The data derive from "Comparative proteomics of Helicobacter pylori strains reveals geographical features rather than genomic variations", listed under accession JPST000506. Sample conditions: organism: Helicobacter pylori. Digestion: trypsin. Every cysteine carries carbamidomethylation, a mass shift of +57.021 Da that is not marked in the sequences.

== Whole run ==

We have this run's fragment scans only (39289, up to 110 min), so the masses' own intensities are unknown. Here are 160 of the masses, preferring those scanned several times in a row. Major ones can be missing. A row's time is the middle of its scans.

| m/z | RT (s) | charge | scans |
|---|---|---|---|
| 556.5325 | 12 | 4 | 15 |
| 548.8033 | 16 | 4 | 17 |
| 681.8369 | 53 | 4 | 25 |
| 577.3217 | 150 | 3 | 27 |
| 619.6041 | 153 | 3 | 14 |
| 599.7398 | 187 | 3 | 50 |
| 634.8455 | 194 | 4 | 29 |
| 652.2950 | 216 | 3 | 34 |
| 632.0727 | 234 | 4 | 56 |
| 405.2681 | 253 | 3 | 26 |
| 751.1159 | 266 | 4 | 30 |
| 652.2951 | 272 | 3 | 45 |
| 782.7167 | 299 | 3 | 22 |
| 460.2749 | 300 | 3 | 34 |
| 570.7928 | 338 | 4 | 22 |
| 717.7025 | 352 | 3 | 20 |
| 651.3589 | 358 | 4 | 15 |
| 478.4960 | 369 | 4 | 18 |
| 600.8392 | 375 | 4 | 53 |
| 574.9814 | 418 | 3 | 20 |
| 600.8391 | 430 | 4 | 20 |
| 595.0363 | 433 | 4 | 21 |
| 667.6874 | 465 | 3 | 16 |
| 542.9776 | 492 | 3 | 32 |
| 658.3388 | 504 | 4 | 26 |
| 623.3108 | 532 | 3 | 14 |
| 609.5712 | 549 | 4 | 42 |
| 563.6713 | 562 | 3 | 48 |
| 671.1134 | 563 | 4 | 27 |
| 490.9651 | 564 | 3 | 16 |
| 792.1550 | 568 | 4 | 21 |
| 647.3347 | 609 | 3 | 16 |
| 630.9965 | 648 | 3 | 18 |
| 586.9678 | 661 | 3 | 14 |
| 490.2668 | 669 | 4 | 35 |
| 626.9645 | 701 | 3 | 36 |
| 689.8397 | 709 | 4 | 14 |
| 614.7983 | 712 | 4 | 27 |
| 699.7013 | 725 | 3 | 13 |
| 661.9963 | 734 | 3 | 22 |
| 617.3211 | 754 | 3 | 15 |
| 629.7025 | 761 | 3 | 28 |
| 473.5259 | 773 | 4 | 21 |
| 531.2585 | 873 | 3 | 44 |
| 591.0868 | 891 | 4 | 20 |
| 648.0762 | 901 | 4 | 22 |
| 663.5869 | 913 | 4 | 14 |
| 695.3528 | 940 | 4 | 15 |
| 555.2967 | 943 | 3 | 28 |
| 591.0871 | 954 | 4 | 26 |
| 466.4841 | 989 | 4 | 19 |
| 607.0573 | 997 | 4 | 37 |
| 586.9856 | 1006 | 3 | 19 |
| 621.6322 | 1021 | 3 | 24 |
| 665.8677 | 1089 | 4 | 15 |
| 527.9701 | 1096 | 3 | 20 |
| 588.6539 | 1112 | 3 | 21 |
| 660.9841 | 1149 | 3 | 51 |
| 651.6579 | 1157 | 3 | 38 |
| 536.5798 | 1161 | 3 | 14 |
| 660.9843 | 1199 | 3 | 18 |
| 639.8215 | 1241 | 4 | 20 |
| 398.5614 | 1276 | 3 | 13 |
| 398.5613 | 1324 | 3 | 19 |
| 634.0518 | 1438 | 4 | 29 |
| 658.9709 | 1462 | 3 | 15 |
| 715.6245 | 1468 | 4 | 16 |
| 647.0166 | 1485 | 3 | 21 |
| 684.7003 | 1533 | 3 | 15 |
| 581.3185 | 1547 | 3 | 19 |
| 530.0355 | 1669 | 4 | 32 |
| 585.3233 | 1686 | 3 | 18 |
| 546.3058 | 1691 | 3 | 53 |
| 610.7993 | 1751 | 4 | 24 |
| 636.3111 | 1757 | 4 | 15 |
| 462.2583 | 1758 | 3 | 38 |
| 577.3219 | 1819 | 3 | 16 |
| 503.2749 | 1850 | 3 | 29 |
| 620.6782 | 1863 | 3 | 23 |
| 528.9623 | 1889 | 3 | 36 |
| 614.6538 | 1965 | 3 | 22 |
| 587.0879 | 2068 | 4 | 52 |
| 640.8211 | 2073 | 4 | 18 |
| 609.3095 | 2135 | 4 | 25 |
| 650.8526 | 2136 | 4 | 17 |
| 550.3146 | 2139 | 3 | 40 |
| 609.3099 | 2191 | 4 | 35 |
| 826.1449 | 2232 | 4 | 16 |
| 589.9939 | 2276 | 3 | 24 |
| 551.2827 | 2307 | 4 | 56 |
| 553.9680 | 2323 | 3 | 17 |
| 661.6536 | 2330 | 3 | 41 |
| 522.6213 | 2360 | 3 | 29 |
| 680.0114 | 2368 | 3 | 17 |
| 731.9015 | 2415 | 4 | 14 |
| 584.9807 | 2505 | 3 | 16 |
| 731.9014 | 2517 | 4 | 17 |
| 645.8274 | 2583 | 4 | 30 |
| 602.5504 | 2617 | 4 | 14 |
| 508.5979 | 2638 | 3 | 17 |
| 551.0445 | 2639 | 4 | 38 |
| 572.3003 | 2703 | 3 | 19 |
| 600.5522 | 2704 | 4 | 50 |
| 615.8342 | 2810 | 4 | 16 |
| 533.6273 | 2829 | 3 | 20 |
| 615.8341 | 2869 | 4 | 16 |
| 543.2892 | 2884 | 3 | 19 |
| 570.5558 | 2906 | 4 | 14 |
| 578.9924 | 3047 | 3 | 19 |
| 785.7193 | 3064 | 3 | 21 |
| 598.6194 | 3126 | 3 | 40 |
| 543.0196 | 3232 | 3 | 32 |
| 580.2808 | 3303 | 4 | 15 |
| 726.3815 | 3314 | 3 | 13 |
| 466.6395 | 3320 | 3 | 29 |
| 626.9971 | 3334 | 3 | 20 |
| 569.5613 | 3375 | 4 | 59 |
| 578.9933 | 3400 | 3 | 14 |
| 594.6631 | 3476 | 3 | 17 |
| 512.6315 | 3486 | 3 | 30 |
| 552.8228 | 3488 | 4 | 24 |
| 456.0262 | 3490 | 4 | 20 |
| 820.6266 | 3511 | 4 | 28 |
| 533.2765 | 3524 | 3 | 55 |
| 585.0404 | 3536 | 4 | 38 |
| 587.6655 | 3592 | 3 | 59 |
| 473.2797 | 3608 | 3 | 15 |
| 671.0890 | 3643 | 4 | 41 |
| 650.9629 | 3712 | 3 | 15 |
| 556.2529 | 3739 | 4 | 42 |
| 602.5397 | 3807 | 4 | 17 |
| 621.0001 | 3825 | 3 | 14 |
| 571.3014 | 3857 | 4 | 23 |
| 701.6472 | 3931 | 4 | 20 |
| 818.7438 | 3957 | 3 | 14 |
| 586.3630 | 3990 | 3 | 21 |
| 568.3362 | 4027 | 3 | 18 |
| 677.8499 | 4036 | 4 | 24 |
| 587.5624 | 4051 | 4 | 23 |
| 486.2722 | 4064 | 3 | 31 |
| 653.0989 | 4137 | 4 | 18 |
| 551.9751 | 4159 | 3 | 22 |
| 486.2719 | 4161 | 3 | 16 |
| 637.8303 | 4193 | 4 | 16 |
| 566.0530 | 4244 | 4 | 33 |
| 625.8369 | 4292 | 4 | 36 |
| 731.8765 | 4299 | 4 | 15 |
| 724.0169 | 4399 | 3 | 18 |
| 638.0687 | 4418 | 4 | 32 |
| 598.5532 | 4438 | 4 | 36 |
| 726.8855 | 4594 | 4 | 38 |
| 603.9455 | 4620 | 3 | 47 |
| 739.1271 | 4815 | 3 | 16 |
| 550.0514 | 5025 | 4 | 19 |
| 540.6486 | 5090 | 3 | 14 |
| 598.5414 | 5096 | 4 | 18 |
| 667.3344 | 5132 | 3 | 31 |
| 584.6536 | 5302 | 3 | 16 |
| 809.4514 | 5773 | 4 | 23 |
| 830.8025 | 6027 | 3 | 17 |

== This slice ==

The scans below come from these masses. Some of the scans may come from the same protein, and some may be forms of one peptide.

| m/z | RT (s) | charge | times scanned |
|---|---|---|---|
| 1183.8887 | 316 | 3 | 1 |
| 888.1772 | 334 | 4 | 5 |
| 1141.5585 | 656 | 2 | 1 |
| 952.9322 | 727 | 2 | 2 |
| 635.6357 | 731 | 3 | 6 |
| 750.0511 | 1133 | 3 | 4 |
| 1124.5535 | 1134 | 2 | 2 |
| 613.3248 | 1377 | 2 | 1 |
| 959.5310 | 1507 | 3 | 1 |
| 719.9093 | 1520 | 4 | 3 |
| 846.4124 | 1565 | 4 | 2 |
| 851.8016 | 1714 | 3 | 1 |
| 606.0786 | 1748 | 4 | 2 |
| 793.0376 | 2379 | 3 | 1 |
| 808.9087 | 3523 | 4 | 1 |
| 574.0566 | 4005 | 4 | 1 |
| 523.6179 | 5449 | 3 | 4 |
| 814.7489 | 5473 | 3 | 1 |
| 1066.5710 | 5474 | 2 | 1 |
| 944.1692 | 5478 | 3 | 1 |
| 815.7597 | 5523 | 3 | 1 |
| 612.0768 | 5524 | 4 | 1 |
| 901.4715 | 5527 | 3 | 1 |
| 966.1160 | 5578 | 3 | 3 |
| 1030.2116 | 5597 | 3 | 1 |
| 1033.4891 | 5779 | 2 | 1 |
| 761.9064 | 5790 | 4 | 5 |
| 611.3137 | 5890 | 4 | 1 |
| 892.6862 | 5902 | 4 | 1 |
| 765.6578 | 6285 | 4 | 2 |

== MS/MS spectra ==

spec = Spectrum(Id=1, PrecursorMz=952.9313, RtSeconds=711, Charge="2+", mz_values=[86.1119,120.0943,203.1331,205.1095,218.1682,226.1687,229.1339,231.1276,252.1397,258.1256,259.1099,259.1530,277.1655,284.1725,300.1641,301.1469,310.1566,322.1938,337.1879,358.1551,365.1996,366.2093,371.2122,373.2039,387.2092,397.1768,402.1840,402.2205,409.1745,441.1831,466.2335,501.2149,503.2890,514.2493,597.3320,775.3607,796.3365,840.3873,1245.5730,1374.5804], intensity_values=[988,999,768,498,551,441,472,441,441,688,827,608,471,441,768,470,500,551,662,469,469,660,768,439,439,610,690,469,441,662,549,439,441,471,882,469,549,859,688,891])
Best candidate: VMNSVEEYLNEFGAFR
Certainty: 0.90
Marked peaks:
y(2) 322.1938
y(5) 597.3320
y(7) 840.3873
y(10) 1245.5730
y(11) 1374.5804
b(5)-NH3 514.2493

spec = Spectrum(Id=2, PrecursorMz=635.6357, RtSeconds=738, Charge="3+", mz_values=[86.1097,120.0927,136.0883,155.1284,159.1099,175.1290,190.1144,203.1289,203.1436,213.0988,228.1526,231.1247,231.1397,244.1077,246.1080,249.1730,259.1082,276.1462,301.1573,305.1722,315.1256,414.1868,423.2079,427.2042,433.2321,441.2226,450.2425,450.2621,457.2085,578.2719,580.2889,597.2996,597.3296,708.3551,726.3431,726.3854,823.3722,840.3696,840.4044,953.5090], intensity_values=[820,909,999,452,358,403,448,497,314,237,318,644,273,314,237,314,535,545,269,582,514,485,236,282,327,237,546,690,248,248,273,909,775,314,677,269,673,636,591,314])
Best candidate: VMNSVEEYLNEFGAFR
Certainty: 0.90
Marked peaks:
y(4) 450.2425
y(5) 597.2996
y(6) 726.3431
y(7) 840.4044
y(8) 953.5090
b(2) 231.1247
y(2)-NH3 305.1722
y(4)-NH3 433.2321
y(5)-NH3 580.2889
y(6)-H2O 708.3551
y(7)-NH3 823.3722
b(2)-H2O 213.0988
b(4)-H2O 414.1868
a(2) 203.1289
internal FGAF 423.2079

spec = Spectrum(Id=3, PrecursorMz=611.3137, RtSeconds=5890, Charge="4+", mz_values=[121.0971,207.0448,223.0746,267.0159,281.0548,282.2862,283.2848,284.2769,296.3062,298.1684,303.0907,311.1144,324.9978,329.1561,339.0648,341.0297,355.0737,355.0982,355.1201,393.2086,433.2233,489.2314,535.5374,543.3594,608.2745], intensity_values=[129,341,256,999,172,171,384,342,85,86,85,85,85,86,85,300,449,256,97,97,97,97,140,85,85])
Best candidate: no peptide assigned

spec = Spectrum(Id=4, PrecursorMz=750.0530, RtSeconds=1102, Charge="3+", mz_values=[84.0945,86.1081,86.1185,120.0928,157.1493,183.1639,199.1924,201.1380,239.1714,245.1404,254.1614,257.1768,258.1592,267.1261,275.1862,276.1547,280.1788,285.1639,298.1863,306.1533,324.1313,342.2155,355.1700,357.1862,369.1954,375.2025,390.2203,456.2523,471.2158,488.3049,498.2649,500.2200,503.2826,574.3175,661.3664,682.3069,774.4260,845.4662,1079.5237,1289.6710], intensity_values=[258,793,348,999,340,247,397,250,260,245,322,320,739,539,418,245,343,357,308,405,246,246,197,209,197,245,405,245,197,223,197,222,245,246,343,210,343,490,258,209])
Best candidate: IIDNSSNQSPISFALSALDQK
Certainty: 0.90
Marked peaks:
y(4) 503.2826
y(5) 574.3175
y(6) 661.3664
y(7) 774.4260
y(8) 845.4662
y(12) 1289.6710
b(3) 342.2155
b(4) 456.2523

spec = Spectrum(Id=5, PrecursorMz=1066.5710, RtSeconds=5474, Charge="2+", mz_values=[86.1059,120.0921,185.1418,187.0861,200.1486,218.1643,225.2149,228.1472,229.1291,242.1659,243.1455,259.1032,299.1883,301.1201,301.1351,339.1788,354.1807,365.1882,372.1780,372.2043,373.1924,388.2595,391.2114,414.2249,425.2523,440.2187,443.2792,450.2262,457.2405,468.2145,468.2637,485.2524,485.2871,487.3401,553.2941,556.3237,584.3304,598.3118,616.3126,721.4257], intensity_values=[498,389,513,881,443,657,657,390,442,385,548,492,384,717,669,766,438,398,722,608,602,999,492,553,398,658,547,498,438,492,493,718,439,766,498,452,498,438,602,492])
Best candidate: ALGENLVEELLMVSFVGIAK
Certainty: 0.45
Other possibilities: ALGENLVEELLMVSFVGLAK (prob. 0.45)
These differ only by I and L, which have the same mass.
Marked peaks for the first candidate:
y(4) 388.2595
y(5) 487.3401
y(7) 721.4257
b(5) 485.2524
b(6) 598.3118
b(5)-NH3 468.2145
a(5) 457.2405

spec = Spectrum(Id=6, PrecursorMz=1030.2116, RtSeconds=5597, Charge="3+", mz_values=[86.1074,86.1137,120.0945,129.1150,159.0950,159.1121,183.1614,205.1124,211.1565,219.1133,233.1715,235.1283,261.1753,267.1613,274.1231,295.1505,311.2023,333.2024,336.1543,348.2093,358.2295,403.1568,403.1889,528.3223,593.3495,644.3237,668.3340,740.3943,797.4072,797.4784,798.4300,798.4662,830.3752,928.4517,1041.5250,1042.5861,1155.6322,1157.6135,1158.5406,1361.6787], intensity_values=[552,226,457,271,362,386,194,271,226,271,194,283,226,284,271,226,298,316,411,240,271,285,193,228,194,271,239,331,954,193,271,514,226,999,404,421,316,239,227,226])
Best candidate: ESADISKPIFSWILYALLLMGFFISAR
Certainty: 0.90
Marked peaks:
y(5) 593.3495
y(6) 740.3943
y(7) 797.4072
y(8) 928.4517
y(9) 1041.5250
b(4) 403.1568
b(12) 1361.6787
b(11)-H2O 1157.6135
b(11)-NH3 1158.5406

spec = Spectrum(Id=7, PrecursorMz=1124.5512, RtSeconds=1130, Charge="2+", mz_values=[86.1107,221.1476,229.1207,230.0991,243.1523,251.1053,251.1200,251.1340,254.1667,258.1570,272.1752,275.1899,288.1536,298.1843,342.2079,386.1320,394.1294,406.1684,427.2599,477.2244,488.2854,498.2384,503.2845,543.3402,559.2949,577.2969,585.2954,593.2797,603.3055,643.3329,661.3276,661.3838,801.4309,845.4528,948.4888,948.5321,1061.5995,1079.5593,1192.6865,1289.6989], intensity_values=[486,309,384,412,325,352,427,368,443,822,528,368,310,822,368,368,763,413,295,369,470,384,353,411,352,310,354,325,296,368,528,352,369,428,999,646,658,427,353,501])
Same neutral mass as scan 4, in a different charge state and at about the same time. Shared peaks include that scan's b(3), y(4), y(8) and y(12).
Best candidate: IIDNSSNQSPISFALSALDQK
Certainty: 0.90
Marked peaks:
y(4) 503.2845
y(6) 661.3276
y(8) 845.4528
y(10) 1079.5593
y(11) 1192.6865
y(12) 1289.6989
b(3) 342.2079
y(6)-H2O 643.3329
y(10)-H2O 1061.5995
y(15)-NH3²⁺ 801.4309

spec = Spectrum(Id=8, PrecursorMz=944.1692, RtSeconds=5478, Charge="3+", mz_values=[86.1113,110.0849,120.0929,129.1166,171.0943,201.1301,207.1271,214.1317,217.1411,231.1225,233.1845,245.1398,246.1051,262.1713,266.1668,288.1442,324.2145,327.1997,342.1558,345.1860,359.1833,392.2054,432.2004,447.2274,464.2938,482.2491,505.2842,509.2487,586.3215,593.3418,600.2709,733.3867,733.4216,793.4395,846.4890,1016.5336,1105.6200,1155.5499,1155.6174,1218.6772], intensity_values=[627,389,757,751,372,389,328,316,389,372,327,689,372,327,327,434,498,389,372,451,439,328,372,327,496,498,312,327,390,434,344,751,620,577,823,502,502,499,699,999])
Best candidate: KVNPFFITSALVNMIGGFTSIEFGIK
Certainty: 0.90
Marked peaks:
y(4) 464.2938
y(5) 593.3418
y(7) 793.4395
y(11) 1155.6174
b(5) 586.3215
b(6) 733.3867
b(7) 846.4890
b(10) 1105.6200
b(11) 1218.6772
y(6)-NH3²⁺ 345.1860
b(3)-H2O 324.2145
b(9)-H2O 1016.5336
internal LVN 327.1997
internal IEFG 447.2274
internal PFFI 505.2842

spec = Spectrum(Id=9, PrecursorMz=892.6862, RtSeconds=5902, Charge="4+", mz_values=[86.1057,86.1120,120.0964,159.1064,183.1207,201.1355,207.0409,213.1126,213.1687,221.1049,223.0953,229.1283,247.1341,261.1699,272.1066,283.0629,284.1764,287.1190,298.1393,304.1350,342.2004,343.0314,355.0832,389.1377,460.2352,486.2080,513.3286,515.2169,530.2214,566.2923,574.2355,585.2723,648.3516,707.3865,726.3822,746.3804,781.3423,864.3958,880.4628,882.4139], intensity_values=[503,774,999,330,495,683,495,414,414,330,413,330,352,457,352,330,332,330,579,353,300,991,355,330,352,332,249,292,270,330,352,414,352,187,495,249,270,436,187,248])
Best candidate: none found

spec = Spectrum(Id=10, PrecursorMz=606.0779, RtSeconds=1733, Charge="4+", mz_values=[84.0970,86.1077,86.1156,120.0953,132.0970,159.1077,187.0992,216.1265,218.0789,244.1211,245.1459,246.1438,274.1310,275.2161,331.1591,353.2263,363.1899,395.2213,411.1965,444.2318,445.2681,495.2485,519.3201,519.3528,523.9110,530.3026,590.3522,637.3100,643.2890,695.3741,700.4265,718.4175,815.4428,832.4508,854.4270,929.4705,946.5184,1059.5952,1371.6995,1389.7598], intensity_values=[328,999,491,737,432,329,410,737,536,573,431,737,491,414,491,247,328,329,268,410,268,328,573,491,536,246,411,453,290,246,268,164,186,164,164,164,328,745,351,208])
Best candidate: GWFQSSLLIGCILNNQAPFKK
Certainty: 0.45
Other possibilities: GWFQSSLLLGCILNNQAPFKK (prob. 0.45)
These differ only by I and L, which have the same mass.
Marked peaks for the first candidate:
y(2) 275.2161
y(4) 519.3201
y(5) 590.3522
y(6) 718.4175
y(7) 832.4508
y(8) 946.5184
y(9) 1059.5952
y(9)²⁺ 530.3026
y(12) 1389.7598
y(12)²⁺ 695.3741
y(7)-NH3 815.4428
y(8)-NH3 929.4705
a(3) 363.1899
internal NQAP 411.1965
internal LIGC 444.2318

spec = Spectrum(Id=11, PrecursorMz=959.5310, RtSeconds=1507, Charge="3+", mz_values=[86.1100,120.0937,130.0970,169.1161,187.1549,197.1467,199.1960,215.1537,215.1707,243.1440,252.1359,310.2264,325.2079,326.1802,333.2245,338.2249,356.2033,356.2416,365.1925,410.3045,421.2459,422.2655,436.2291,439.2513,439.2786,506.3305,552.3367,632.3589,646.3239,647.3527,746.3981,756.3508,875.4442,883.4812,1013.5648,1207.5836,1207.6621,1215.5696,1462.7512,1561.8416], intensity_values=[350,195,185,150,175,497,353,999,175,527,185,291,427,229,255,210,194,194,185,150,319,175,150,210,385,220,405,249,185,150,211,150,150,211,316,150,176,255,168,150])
Best candidate: ELLTIIIQNPLNIGHGHGPLNLWSVK
Certainty: 0.60
Marked peaks:
y(3) 333.2245
y(5) 632.3589
y(6) 746.3981
y(9) 1013.5648
y(11) 1207.6621
b(3) 356.2033
y(6)-NH3²⁺ 365.1925
y(7)-H2O²⁺ 421.2459
b(4)-H2O 439.2513
b(5)-H2O 552.3367

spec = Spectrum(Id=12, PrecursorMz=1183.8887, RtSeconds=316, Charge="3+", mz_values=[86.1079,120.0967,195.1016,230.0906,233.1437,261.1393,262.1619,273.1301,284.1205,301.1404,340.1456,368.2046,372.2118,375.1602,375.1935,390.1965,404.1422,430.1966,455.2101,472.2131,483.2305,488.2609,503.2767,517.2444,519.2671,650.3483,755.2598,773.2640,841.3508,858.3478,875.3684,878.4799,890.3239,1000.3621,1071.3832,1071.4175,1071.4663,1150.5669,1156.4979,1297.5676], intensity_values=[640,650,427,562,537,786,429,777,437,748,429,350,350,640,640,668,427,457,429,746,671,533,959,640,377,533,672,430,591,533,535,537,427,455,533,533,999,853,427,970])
Best candidate: YHGNGEDLNALISSDNLVPYNISGQDLFLGADK
Certainty: 0.90
Marked peaks:
y(4) 390.1965
y(5) 503.2767
y(6) 650.3483
y(8) 878.4799
y(11) 1150.5669
b(2) 301.1404
b(7) 773.2640
b(10) 1071.4663
b(12) 1297.5676
b(3)-H2O 340.1456
b(7)-H2O 755.2598
a(2) 273.1301
internal PYN 375.1602
internal SSDN 404.1422
internal SDNL 430.1966

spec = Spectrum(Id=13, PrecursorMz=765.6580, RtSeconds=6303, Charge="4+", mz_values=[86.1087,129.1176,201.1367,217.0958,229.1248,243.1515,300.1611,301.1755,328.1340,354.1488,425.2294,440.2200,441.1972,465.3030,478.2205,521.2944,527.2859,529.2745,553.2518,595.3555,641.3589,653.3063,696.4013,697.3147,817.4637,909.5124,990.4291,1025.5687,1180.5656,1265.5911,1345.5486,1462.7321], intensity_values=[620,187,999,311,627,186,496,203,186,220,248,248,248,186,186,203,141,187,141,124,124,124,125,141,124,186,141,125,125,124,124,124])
Best candidate: NNATNSIDIEITSLLRDNQSFPLTSPAK
Certainty: 0.30
Marked peaks:
y(7)-NH3 696.4013
y(10)-H2O²⁺ 529.2745
b(7)-H2O 697.3147

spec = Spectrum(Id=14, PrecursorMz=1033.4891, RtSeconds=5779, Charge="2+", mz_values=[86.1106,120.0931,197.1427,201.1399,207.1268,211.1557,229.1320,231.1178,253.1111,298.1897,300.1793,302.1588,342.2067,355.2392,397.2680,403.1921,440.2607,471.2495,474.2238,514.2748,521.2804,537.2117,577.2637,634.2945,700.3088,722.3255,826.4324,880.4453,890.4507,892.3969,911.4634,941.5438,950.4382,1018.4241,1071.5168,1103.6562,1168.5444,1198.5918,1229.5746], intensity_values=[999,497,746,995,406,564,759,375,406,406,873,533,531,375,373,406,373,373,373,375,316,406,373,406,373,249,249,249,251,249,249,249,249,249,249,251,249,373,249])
Best candidate: unassigned

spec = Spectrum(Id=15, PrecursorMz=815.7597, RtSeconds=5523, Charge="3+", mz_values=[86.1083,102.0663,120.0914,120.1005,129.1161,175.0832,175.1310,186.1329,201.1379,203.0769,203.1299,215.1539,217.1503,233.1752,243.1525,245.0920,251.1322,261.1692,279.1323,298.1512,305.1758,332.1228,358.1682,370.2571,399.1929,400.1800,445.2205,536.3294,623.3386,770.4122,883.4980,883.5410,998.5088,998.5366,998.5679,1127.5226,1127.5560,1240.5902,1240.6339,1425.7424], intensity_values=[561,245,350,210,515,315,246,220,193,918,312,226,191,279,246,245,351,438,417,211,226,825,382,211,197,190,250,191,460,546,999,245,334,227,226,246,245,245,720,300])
Best candidate: SDELLFMLAGKLEDIFSTLFR
Certainty: 0.90
Marked peaks:
y(4) 536.3294
y(5) 623.3386
y(6) 770.4122
y(7) 883.4980
y(8) 998.5366
y(9) 1127.5560
y(10) 1240.6339
y(12) 1425.7424

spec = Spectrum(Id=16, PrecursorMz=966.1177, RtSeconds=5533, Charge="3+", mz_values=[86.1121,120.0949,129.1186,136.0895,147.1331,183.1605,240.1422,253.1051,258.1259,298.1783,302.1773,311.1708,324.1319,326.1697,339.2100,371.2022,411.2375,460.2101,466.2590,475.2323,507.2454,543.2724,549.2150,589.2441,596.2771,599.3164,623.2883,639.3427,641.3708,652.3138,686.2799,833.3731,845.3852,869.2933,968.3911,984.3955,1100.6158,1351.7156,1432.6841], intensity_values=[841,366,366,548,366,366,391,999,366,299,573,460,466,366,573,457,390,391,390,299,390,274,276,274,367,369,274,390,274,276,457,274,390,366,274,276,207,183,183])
Best candidate: unknown

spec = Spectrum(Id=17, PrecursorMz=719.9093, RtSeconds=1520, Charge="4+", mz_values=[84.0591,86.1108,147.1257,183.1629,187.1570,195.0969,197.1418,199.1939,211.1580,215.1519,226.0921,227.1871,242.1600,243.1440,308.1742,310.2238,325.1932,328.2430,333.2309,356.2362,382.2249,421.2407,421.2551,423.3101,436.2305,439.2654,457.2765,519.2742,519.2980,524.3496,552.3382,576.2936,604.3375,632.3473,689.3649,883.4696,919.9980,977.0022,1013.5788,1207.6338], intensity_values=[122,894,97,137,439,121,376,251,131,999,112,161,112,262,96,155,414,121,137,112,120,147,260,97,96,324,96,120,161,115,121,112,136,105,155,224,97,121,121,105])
Best candidate: ELLTIIIQNPLNIGHGHGPLNLWSVK
Certainty: 0.60
Marked peaks:
y(4) 519.2980
y(9) 1013.5788
y(11) 1207.6338
y(11)²⁺ 604.3375
y(17)²⁺ 919.9980
y(18)²⁺ 977.0022
b(4) 457.2765
y(5)-NH3²⁺ 308.1742
y(7)-H2O²⁺ 421.2551
b(4)-H2O 439.2654
b(5)-H2O 552.3382
internal NPL 325.1932
internal PLNIGH 632.3473

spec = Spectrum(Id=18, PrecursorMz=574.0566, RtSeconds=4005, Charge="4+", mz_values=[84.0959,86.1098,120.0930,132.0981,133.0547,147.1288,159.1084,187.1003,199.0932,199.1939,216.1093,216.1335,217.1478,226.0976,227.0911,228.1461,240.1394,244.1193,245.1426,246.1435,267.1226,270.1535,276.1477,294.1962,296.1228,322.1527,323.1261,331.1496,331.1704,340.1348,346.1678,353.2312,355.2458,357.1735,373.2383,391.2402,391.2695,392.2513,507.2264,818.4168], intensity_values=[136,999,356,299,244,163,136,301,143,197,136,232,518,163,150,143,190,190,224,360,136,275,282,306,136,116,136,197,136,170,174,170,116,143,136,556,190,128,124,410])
Best candidate: GWFQSSLLIGCILNNQAPFK
Certainty: 0.30
Other possibilities: GWFQSSLLLGCILNNQAPFK (prob. 0.30)
These differ only by I and L, which have the same mass.
Marked peaks for the first candidate:
y(3) 391.2402
y(7) 818.4168
b(2)-H2O 226.0976
a(2) 216.1093

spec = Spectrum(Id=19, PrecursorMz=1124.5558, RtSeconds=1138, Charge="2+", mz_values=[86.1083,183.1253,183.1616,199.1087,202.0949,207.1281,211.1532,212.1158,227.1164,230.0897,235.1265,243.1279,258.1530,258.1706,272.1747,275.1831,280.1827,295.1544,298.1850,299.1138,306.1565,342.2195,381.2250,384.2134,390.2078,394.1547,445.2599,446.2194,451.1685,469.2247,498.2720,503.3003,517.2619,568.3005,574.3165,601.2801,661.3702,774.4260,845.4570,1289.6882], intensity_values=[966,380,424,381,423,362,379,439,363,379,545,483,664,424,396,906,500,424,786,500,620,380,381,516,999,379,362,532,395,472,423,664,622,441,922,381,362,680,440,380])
Same neutral mass as scan 4, at another charge. The peaks in common include scan 4's y(5), y(6), y(7), y(8) and y(12).
Best candidate: IIDNSSNQSPISFALSALDQK
Certainty: 0.90
Marked peaks:
y(3) 390.2078
y(4) 503.3003
y(5) 574.3165
y(6) 661.3702
y(7) 774.4260
y(8) 845.4570
y(12) 1289.6882
y(2)-NH3 258.1530

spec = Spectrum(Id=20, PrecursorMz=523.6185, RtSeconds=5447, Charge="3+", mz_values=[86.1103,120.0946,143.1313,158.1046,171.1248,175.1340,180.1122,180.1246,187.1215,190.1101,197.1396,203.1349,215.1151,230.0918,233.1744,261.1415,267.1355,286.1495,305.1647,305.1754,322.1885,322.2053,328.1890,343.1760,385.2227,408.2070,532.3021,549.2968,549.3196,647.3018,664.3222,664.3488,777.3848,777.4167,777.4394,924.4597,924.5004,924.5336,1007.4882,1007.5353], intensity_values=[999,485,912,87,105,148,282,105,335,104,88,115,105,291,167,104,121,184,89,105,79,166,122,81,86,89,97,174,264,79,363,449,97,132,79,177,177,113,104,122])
Best candidate: GLDVLM[Oxidation]FIDNIFR
Certainty: 0.99
Marked peaks:
y(2) 322.1885
y(4) 549.3196
y(5) 664.3488
y(6) 777.4167
y(7) 924.5004
b(3) 286.1495
b(4) 385.2227
y(2)-NH3 305.1647
y(4)-NH3 532.3021
y(5)-NH3 647.3018
y(8)-CH4SO 1007.5353
internal LDV 328.1890

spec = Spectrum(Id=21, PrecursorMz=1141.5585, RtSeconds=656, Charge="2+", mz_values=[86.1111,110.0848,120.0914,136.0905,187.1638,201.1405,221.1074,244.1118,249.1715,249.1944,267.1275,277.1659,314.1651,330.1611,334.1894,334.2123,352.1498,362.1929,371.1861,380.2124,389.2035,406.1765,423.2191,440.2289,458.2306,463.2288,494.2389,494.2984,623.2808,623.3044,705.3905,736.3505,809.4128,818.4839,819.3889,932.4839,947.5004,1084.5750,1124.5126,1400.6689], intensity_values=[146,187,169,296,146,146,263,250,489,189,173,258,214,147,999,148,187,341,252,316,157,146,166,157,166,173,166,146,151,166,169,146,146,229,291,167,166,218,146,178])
Best candidate: no peptide assigned

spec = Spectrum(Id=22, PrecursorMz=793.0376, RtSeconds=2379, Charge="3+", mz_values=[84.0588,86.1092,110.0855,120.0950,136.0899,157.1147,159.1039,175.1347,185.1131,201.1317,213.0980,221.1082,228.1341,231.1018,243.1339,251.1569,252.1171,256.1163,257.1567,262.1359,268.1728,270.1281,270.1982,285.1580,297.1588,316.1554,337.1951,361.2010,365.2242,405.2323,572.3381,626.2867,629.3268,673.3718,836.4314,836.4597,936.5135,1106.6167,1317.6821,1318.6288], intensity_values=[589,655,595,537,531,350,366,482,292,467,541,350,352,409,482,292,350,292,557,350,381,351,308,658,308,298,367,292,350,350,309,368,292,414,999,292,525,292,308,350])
Best candidate: no reliable match

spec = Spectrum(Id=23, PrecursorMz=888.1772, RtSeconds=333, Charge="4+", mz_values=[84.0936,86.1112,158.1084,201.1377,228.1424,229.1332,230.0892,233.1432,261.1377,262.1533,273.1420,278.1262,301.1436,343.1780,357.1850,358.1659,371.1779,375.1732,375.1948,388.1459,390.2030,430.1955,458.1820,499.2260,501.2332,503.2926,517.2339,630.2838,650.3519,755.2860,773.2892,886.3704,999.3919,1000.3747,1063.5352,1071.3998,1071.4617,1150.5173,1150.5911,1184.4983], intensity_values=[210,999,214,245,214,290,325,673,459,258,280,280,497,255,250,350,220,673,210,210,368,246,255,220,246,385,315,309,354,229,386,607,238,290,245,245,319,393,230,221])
The same neutral mass as scan 12, at another charge and at about the same time. Shared peaks include that scan's b(10), y(4), y(6) and y(11).
Best candidate: YHGNGEDLNALISSDNLVPYNISGQDLFLGADK
Certainty: 0.90
Marked peaks:
y(4) 390.2030
y(5) 503.2926
y(6) 650.3519
y(10) 1063.5352
y(11) 1150.5911
b(7) 773.2892
b(8) 886.3704
b(9) 1000.3747
b(10) 1071.4617
b(11) 1184.4983
b(7)-H2O 755.2860
a(2) 273.1420
internal EDL 358.1659
internal PYN 375.1732
internal SGQD 388.1459
internal SDNL 430.1955

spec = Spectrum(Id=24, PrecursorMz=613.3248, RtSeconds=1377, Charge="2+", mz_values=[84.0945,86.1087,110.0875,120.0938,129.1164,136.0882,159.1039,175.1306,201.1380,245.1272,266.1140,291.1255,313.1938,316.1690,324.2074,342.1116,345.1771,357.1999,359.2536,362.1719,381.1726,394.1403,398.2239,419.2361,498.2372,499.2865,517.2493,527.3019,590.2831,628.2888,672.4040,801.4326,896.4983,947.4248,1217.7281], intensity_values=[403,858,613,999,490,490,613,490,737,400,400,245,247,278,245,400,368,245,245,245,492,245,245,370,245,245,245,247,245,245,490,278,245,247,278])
Best candidate: no confident match

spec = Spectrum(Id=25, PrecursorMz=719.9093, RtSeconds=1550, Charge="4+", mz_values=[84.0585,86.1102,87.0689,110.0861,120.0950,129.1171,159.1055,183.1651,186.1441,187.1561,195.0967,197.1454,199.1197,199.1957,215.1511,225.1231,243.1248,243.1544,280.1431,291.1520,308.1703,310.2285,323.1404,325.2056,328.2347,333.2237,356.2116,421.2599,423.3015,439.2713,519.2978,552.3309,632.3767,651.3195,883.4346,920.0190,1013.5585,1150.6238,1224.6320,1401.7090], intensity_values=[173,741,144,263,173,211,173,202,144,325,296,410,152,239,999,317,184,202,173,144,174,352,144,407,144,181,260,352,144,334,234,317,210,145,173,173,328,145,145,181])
Best candidate: ELLTIIIQNPLNIGHGHGPLNLWSVK
Certainty: 0.90
Marked peaks:
y(3) 333.2237
y(4) 519.2978
y(5) 632.3767
y(9) 1013.5585
y(10) 1150.6238
y(13) 1401.7090
y(17)²⁺ 920.0190
b(2) 243.1248
b(3) 356.2116
y(5)-NH3²⁺ 308.1703
y(7)-H2O²⁺ 421.2599
b(2)-H2O 225.1231
b(4)-H2O 439.2713
b(5)-H2O 552.3309
a(3) 328.2347

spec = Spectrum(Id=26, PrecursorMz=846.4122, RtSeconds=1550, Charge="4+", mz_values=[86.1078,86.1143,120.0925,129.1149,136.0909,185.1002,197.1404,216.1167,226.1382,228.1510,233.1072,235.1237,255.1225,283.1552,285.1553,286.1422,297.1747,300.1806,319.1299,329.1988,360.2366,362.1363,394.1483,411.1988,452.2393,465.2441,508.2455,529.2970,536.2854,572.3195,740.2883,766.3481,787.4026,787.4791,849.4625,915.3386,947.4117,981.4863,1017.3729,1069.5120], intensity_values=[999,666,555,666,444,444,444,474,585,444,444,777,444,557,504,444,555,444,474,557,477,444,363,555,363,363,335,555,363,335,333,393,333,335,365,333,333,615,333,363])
Best candidate: no peptide assigned

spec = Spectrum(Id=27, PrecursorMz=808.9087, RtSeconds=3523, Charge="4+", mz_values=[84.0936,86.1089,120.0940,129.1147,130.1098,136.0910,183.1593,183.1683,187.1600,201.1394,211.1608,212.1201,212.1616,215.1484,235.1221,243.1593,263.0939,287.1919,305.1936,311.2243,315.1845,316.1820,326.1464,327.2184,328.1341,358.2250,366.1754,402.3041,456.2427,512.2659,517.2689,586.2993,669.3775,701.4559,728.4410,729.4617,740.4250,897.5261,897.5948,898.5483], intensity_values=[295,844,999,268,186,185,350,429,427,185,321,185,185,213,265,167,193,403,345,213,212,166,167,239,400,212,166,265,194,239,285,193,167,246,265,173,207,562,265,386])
Best candidate: none found

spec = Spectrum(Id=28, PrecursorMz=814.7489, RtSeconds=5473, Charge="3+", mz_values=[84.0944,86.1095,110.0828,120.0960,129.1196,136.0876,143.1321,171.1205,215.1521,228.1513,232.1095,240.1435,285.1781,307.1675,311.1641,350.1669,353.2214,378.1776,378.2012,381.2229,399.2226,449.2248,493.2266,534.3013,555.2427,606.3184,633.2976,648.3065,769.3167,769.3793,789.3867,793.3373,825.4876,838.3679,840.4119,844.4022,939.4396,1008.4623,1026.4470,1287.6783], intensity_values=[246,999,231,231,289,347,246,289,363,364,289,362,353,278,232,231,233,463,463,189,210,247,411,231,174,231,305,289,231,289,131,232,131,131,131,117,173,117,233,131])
Best candidate: GLNILMAFVTNELSGIYLDACK
Certainty: 0.60
Marked peaks:
y(3) 378.1776
y(4) 493.2266
y(6) 769.3793
y(8) 939.4396
y(9)-H2O 1008.4623
b(4)-NH3 381.2229

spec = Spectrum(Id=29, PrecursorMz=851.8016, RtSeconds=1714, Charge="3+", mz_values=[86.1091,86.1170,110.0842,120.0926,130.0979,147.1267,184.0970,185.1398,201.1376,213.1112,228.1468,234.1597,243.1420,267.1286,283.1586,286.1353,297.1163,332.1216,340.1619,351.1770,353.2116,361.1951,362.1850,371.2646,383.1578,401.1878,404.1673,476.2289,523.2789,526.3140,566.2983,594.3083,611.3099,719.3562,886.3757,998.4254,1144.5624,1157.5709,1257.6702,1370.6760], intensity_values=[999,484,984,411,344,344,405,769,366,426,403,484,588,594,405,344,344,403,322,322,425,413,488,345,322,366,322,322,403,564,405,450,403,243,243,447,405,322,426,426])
Best candidate: no reliable match

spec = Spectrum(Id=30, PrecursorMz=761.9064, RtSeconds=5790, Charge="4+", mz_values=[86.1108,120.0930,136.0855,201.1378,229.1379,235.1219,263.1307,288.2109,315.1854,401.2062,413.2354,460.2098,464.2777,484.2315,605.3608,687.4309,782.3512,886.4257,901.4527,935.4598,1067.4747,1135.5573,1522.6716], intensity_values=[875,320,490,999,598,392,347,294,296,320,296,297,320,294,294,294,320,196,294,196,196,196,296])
Best candidate: not identified

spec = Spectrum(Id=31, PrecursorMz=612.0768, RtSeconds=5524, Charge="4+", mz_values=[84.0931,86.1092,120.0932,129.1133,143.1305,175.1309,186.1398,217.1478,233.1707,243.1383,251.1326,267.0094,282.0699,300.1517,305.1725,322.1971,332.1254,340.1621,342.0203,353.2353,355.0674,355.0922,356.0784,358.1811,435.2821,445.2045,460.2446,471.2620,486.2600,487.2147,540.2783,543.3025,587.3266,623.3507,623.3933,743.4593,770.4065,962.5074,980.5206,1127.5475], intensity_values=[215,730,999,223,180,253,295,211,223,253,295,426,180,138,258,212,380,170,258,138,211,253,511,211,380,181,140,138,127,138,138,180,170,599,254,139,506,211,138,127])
Same neutral mass as scan 15, at another charge and at about the same time. Recurring here: scan 15's y(5), y(6) and y(9).
Best candidate: SDELLFMLAGKLEDIFSTLFR
Certainty: 0.90
Marked peaks:
y(2) 322.1971
y(3) 435.2821
y(5) 623.3507
y(6) 770.4065
y(9) 1127.5475
b(3) 332.1254
b(4) 445.2045
y(2)-NH3 305.1725
y(8)-H2O 980.5206
b(5)-H2O 540.2783
internal KLED 486.2600
immonium R 129.1133

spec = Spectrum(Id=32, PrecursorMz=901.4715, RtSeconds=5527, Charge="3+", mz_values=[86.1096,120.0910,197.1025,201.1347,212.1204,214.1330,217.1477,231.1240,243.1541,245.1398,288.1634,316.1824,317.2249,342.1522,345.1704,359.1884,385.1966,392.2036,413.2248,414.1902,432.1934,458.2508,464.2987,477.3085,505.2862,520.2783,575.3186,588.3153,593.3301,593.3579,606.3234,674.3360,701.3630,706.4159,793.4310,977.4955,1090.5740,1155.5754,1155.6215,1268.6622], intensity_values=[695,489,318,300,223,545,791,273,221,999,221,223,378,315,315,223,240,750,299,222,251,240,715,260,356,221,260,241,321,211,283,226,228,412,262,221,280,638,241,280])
Against scan 8, the neutral mass is about 128.09 Da lighter. The peaks in common include scan 8's y(4), y(5), y(7) and y(11). Moved by the same mass: scan 8's b(11) to 1090.5740 (b(10) here).
Best candidate: VNPFFITSALVNMIGGFTSIEFGIK
Certainty: 0.90
Marked peaks:
y(3) 317.2249
y(4) 464.2987
y(5) 593.3301
y(6) 706.4159
y(7) 793.4310
y(11) 1155.6215
y(12) 1268.6622
b(4) 458.2508
b(9) 977.4955
b(10) 1090.5740
y(5)-H2O 575.3186
y(5)-H2O²⁺ 288.1634
b(6)-NH3 701.3630
internal PFF 392.2036
internal PFFI 505.2862
internal PFFIT 606.3234

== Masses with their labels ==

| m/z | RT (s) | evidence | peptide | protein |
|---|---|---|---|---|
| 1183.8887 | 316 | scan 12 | YHGNGEDLNALISSDNLVPYNISGQDLFLGADK | flgL |
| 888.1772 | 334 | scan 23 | YHGNGEDLNALISSDNLVPYNISGQDLFLGADK | flgL |
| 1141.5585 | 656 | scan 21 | unknown | - |
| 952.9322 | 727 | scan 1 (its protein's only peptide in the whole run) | VMNSVEEYLNEFGAFR | PZ8b (A0AAC8SB44) (rests on one peptide) |
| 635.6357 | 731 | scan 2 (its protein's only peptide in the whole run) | VMNSVEEYLNEFGAFR | PZ8b (A0AAC8SB44) (rests on one peptide) |
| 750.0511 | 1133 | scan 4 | IIDNSSNQSPISFALSALDQK | flgL |
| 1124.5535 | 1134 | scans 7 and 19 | IIDNSSNQSPISFALSALDQK | flgL |
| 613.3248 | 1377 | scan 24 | unknown | - |
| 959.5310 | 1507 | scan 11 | ELLTIIIQNPLNIGHGHGPLNLWSVK (uncertain) | thiD, if the peptide is right |
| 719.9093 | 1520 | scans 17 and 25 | ELLTIIIQNPLNIGHGHGPLNLWSVK | thiD |
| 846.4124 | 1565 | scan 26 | unknown | - |
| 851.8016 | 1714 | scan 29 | unknown | - |
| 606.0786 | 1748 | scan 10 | GWFQSSLLIGCILNNQAPFKK (I or L uncertain) | a variant or close relative of ileS |
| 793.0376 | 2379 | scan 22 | unknown | - |
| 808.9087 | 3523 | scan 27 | unknown | - |
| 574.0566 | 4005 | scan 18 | GWFQSSLLIGCILNNQAPFK (only a guess) | a variant or close relative of ileS, if the peptide is right |
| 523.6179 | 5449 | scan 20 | GLDVLM[Oxidation]FIDNIFR | atpD |
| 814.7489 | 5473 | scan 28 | GLNILMAFVTNELSGIYLDACK (uncertain) | ileS, if the peptide is right |
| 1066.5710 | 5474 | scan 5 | ALGENLVEELLMVSFVGIAK (I or L uncertain) | a variant or close relative of ileS |
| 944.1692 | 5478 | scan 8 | KVNPFFITSALVNMIGGFTSIEFGIK | 3-oxoacyl-[acyl-carrier-protein] synthase 2 (A0ABD4B6A9) |
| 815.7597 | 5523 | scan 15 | SDELLFMLAGKLEDIFSTLFR | pepF1 |
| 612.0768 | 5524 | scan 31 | SDELLFMLAGKLEDIFSTLFR | pepF1 |
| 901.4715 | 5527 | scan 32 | VNPFFITSALVNMIGGFTSIEFGIK | 3-oxoacyl-[acyl-carrier-protein] synthase 2 (A0ABD4B6A9) |
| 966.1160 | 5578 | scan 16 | unknown | - |
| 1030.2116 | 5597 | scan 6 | ESADISKPIFSWILYALLLMGFFISAR | a variant or close relative of DUF1523 domain-containing protein (A0A2T6VYL2) |
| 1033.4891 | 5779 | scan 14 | unknown | - |
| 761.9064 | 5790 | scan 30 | unknown | - |
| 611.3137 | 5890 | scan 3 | unknown | - |
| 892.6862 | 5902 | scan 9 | unknown | - |
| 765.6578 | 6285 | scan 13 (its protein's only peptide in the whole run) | NNATNSIDIEITSLLRDNQSFPLTSPAK (only a guess) | Competence protein (A0AAE7AP49), if the peptide is right (rests on one peptide) |

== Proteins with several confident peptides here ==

- Scans 4, 7, 12, 19 and 23: 2 peptides of Flagellar hook-associated protein FlgL (flgL, A0ABD7CBN3). These scans cover residues 151-183 and 464-484 of its 828 residues.
- Scans 5 and 10: 2 peptides of Isoleucine--tRNA ligase (ileS, P56456) or of its close relatives. Scans 18 and 28 may belong here too.
- Scans 8 and 32: 2 peptides of 3-oxoacyl-[acyl-carrier-protein] synthase 2 (AM496_03535, A0ABD4B6A9). These scans cover residues 132-157 of its 412 residues.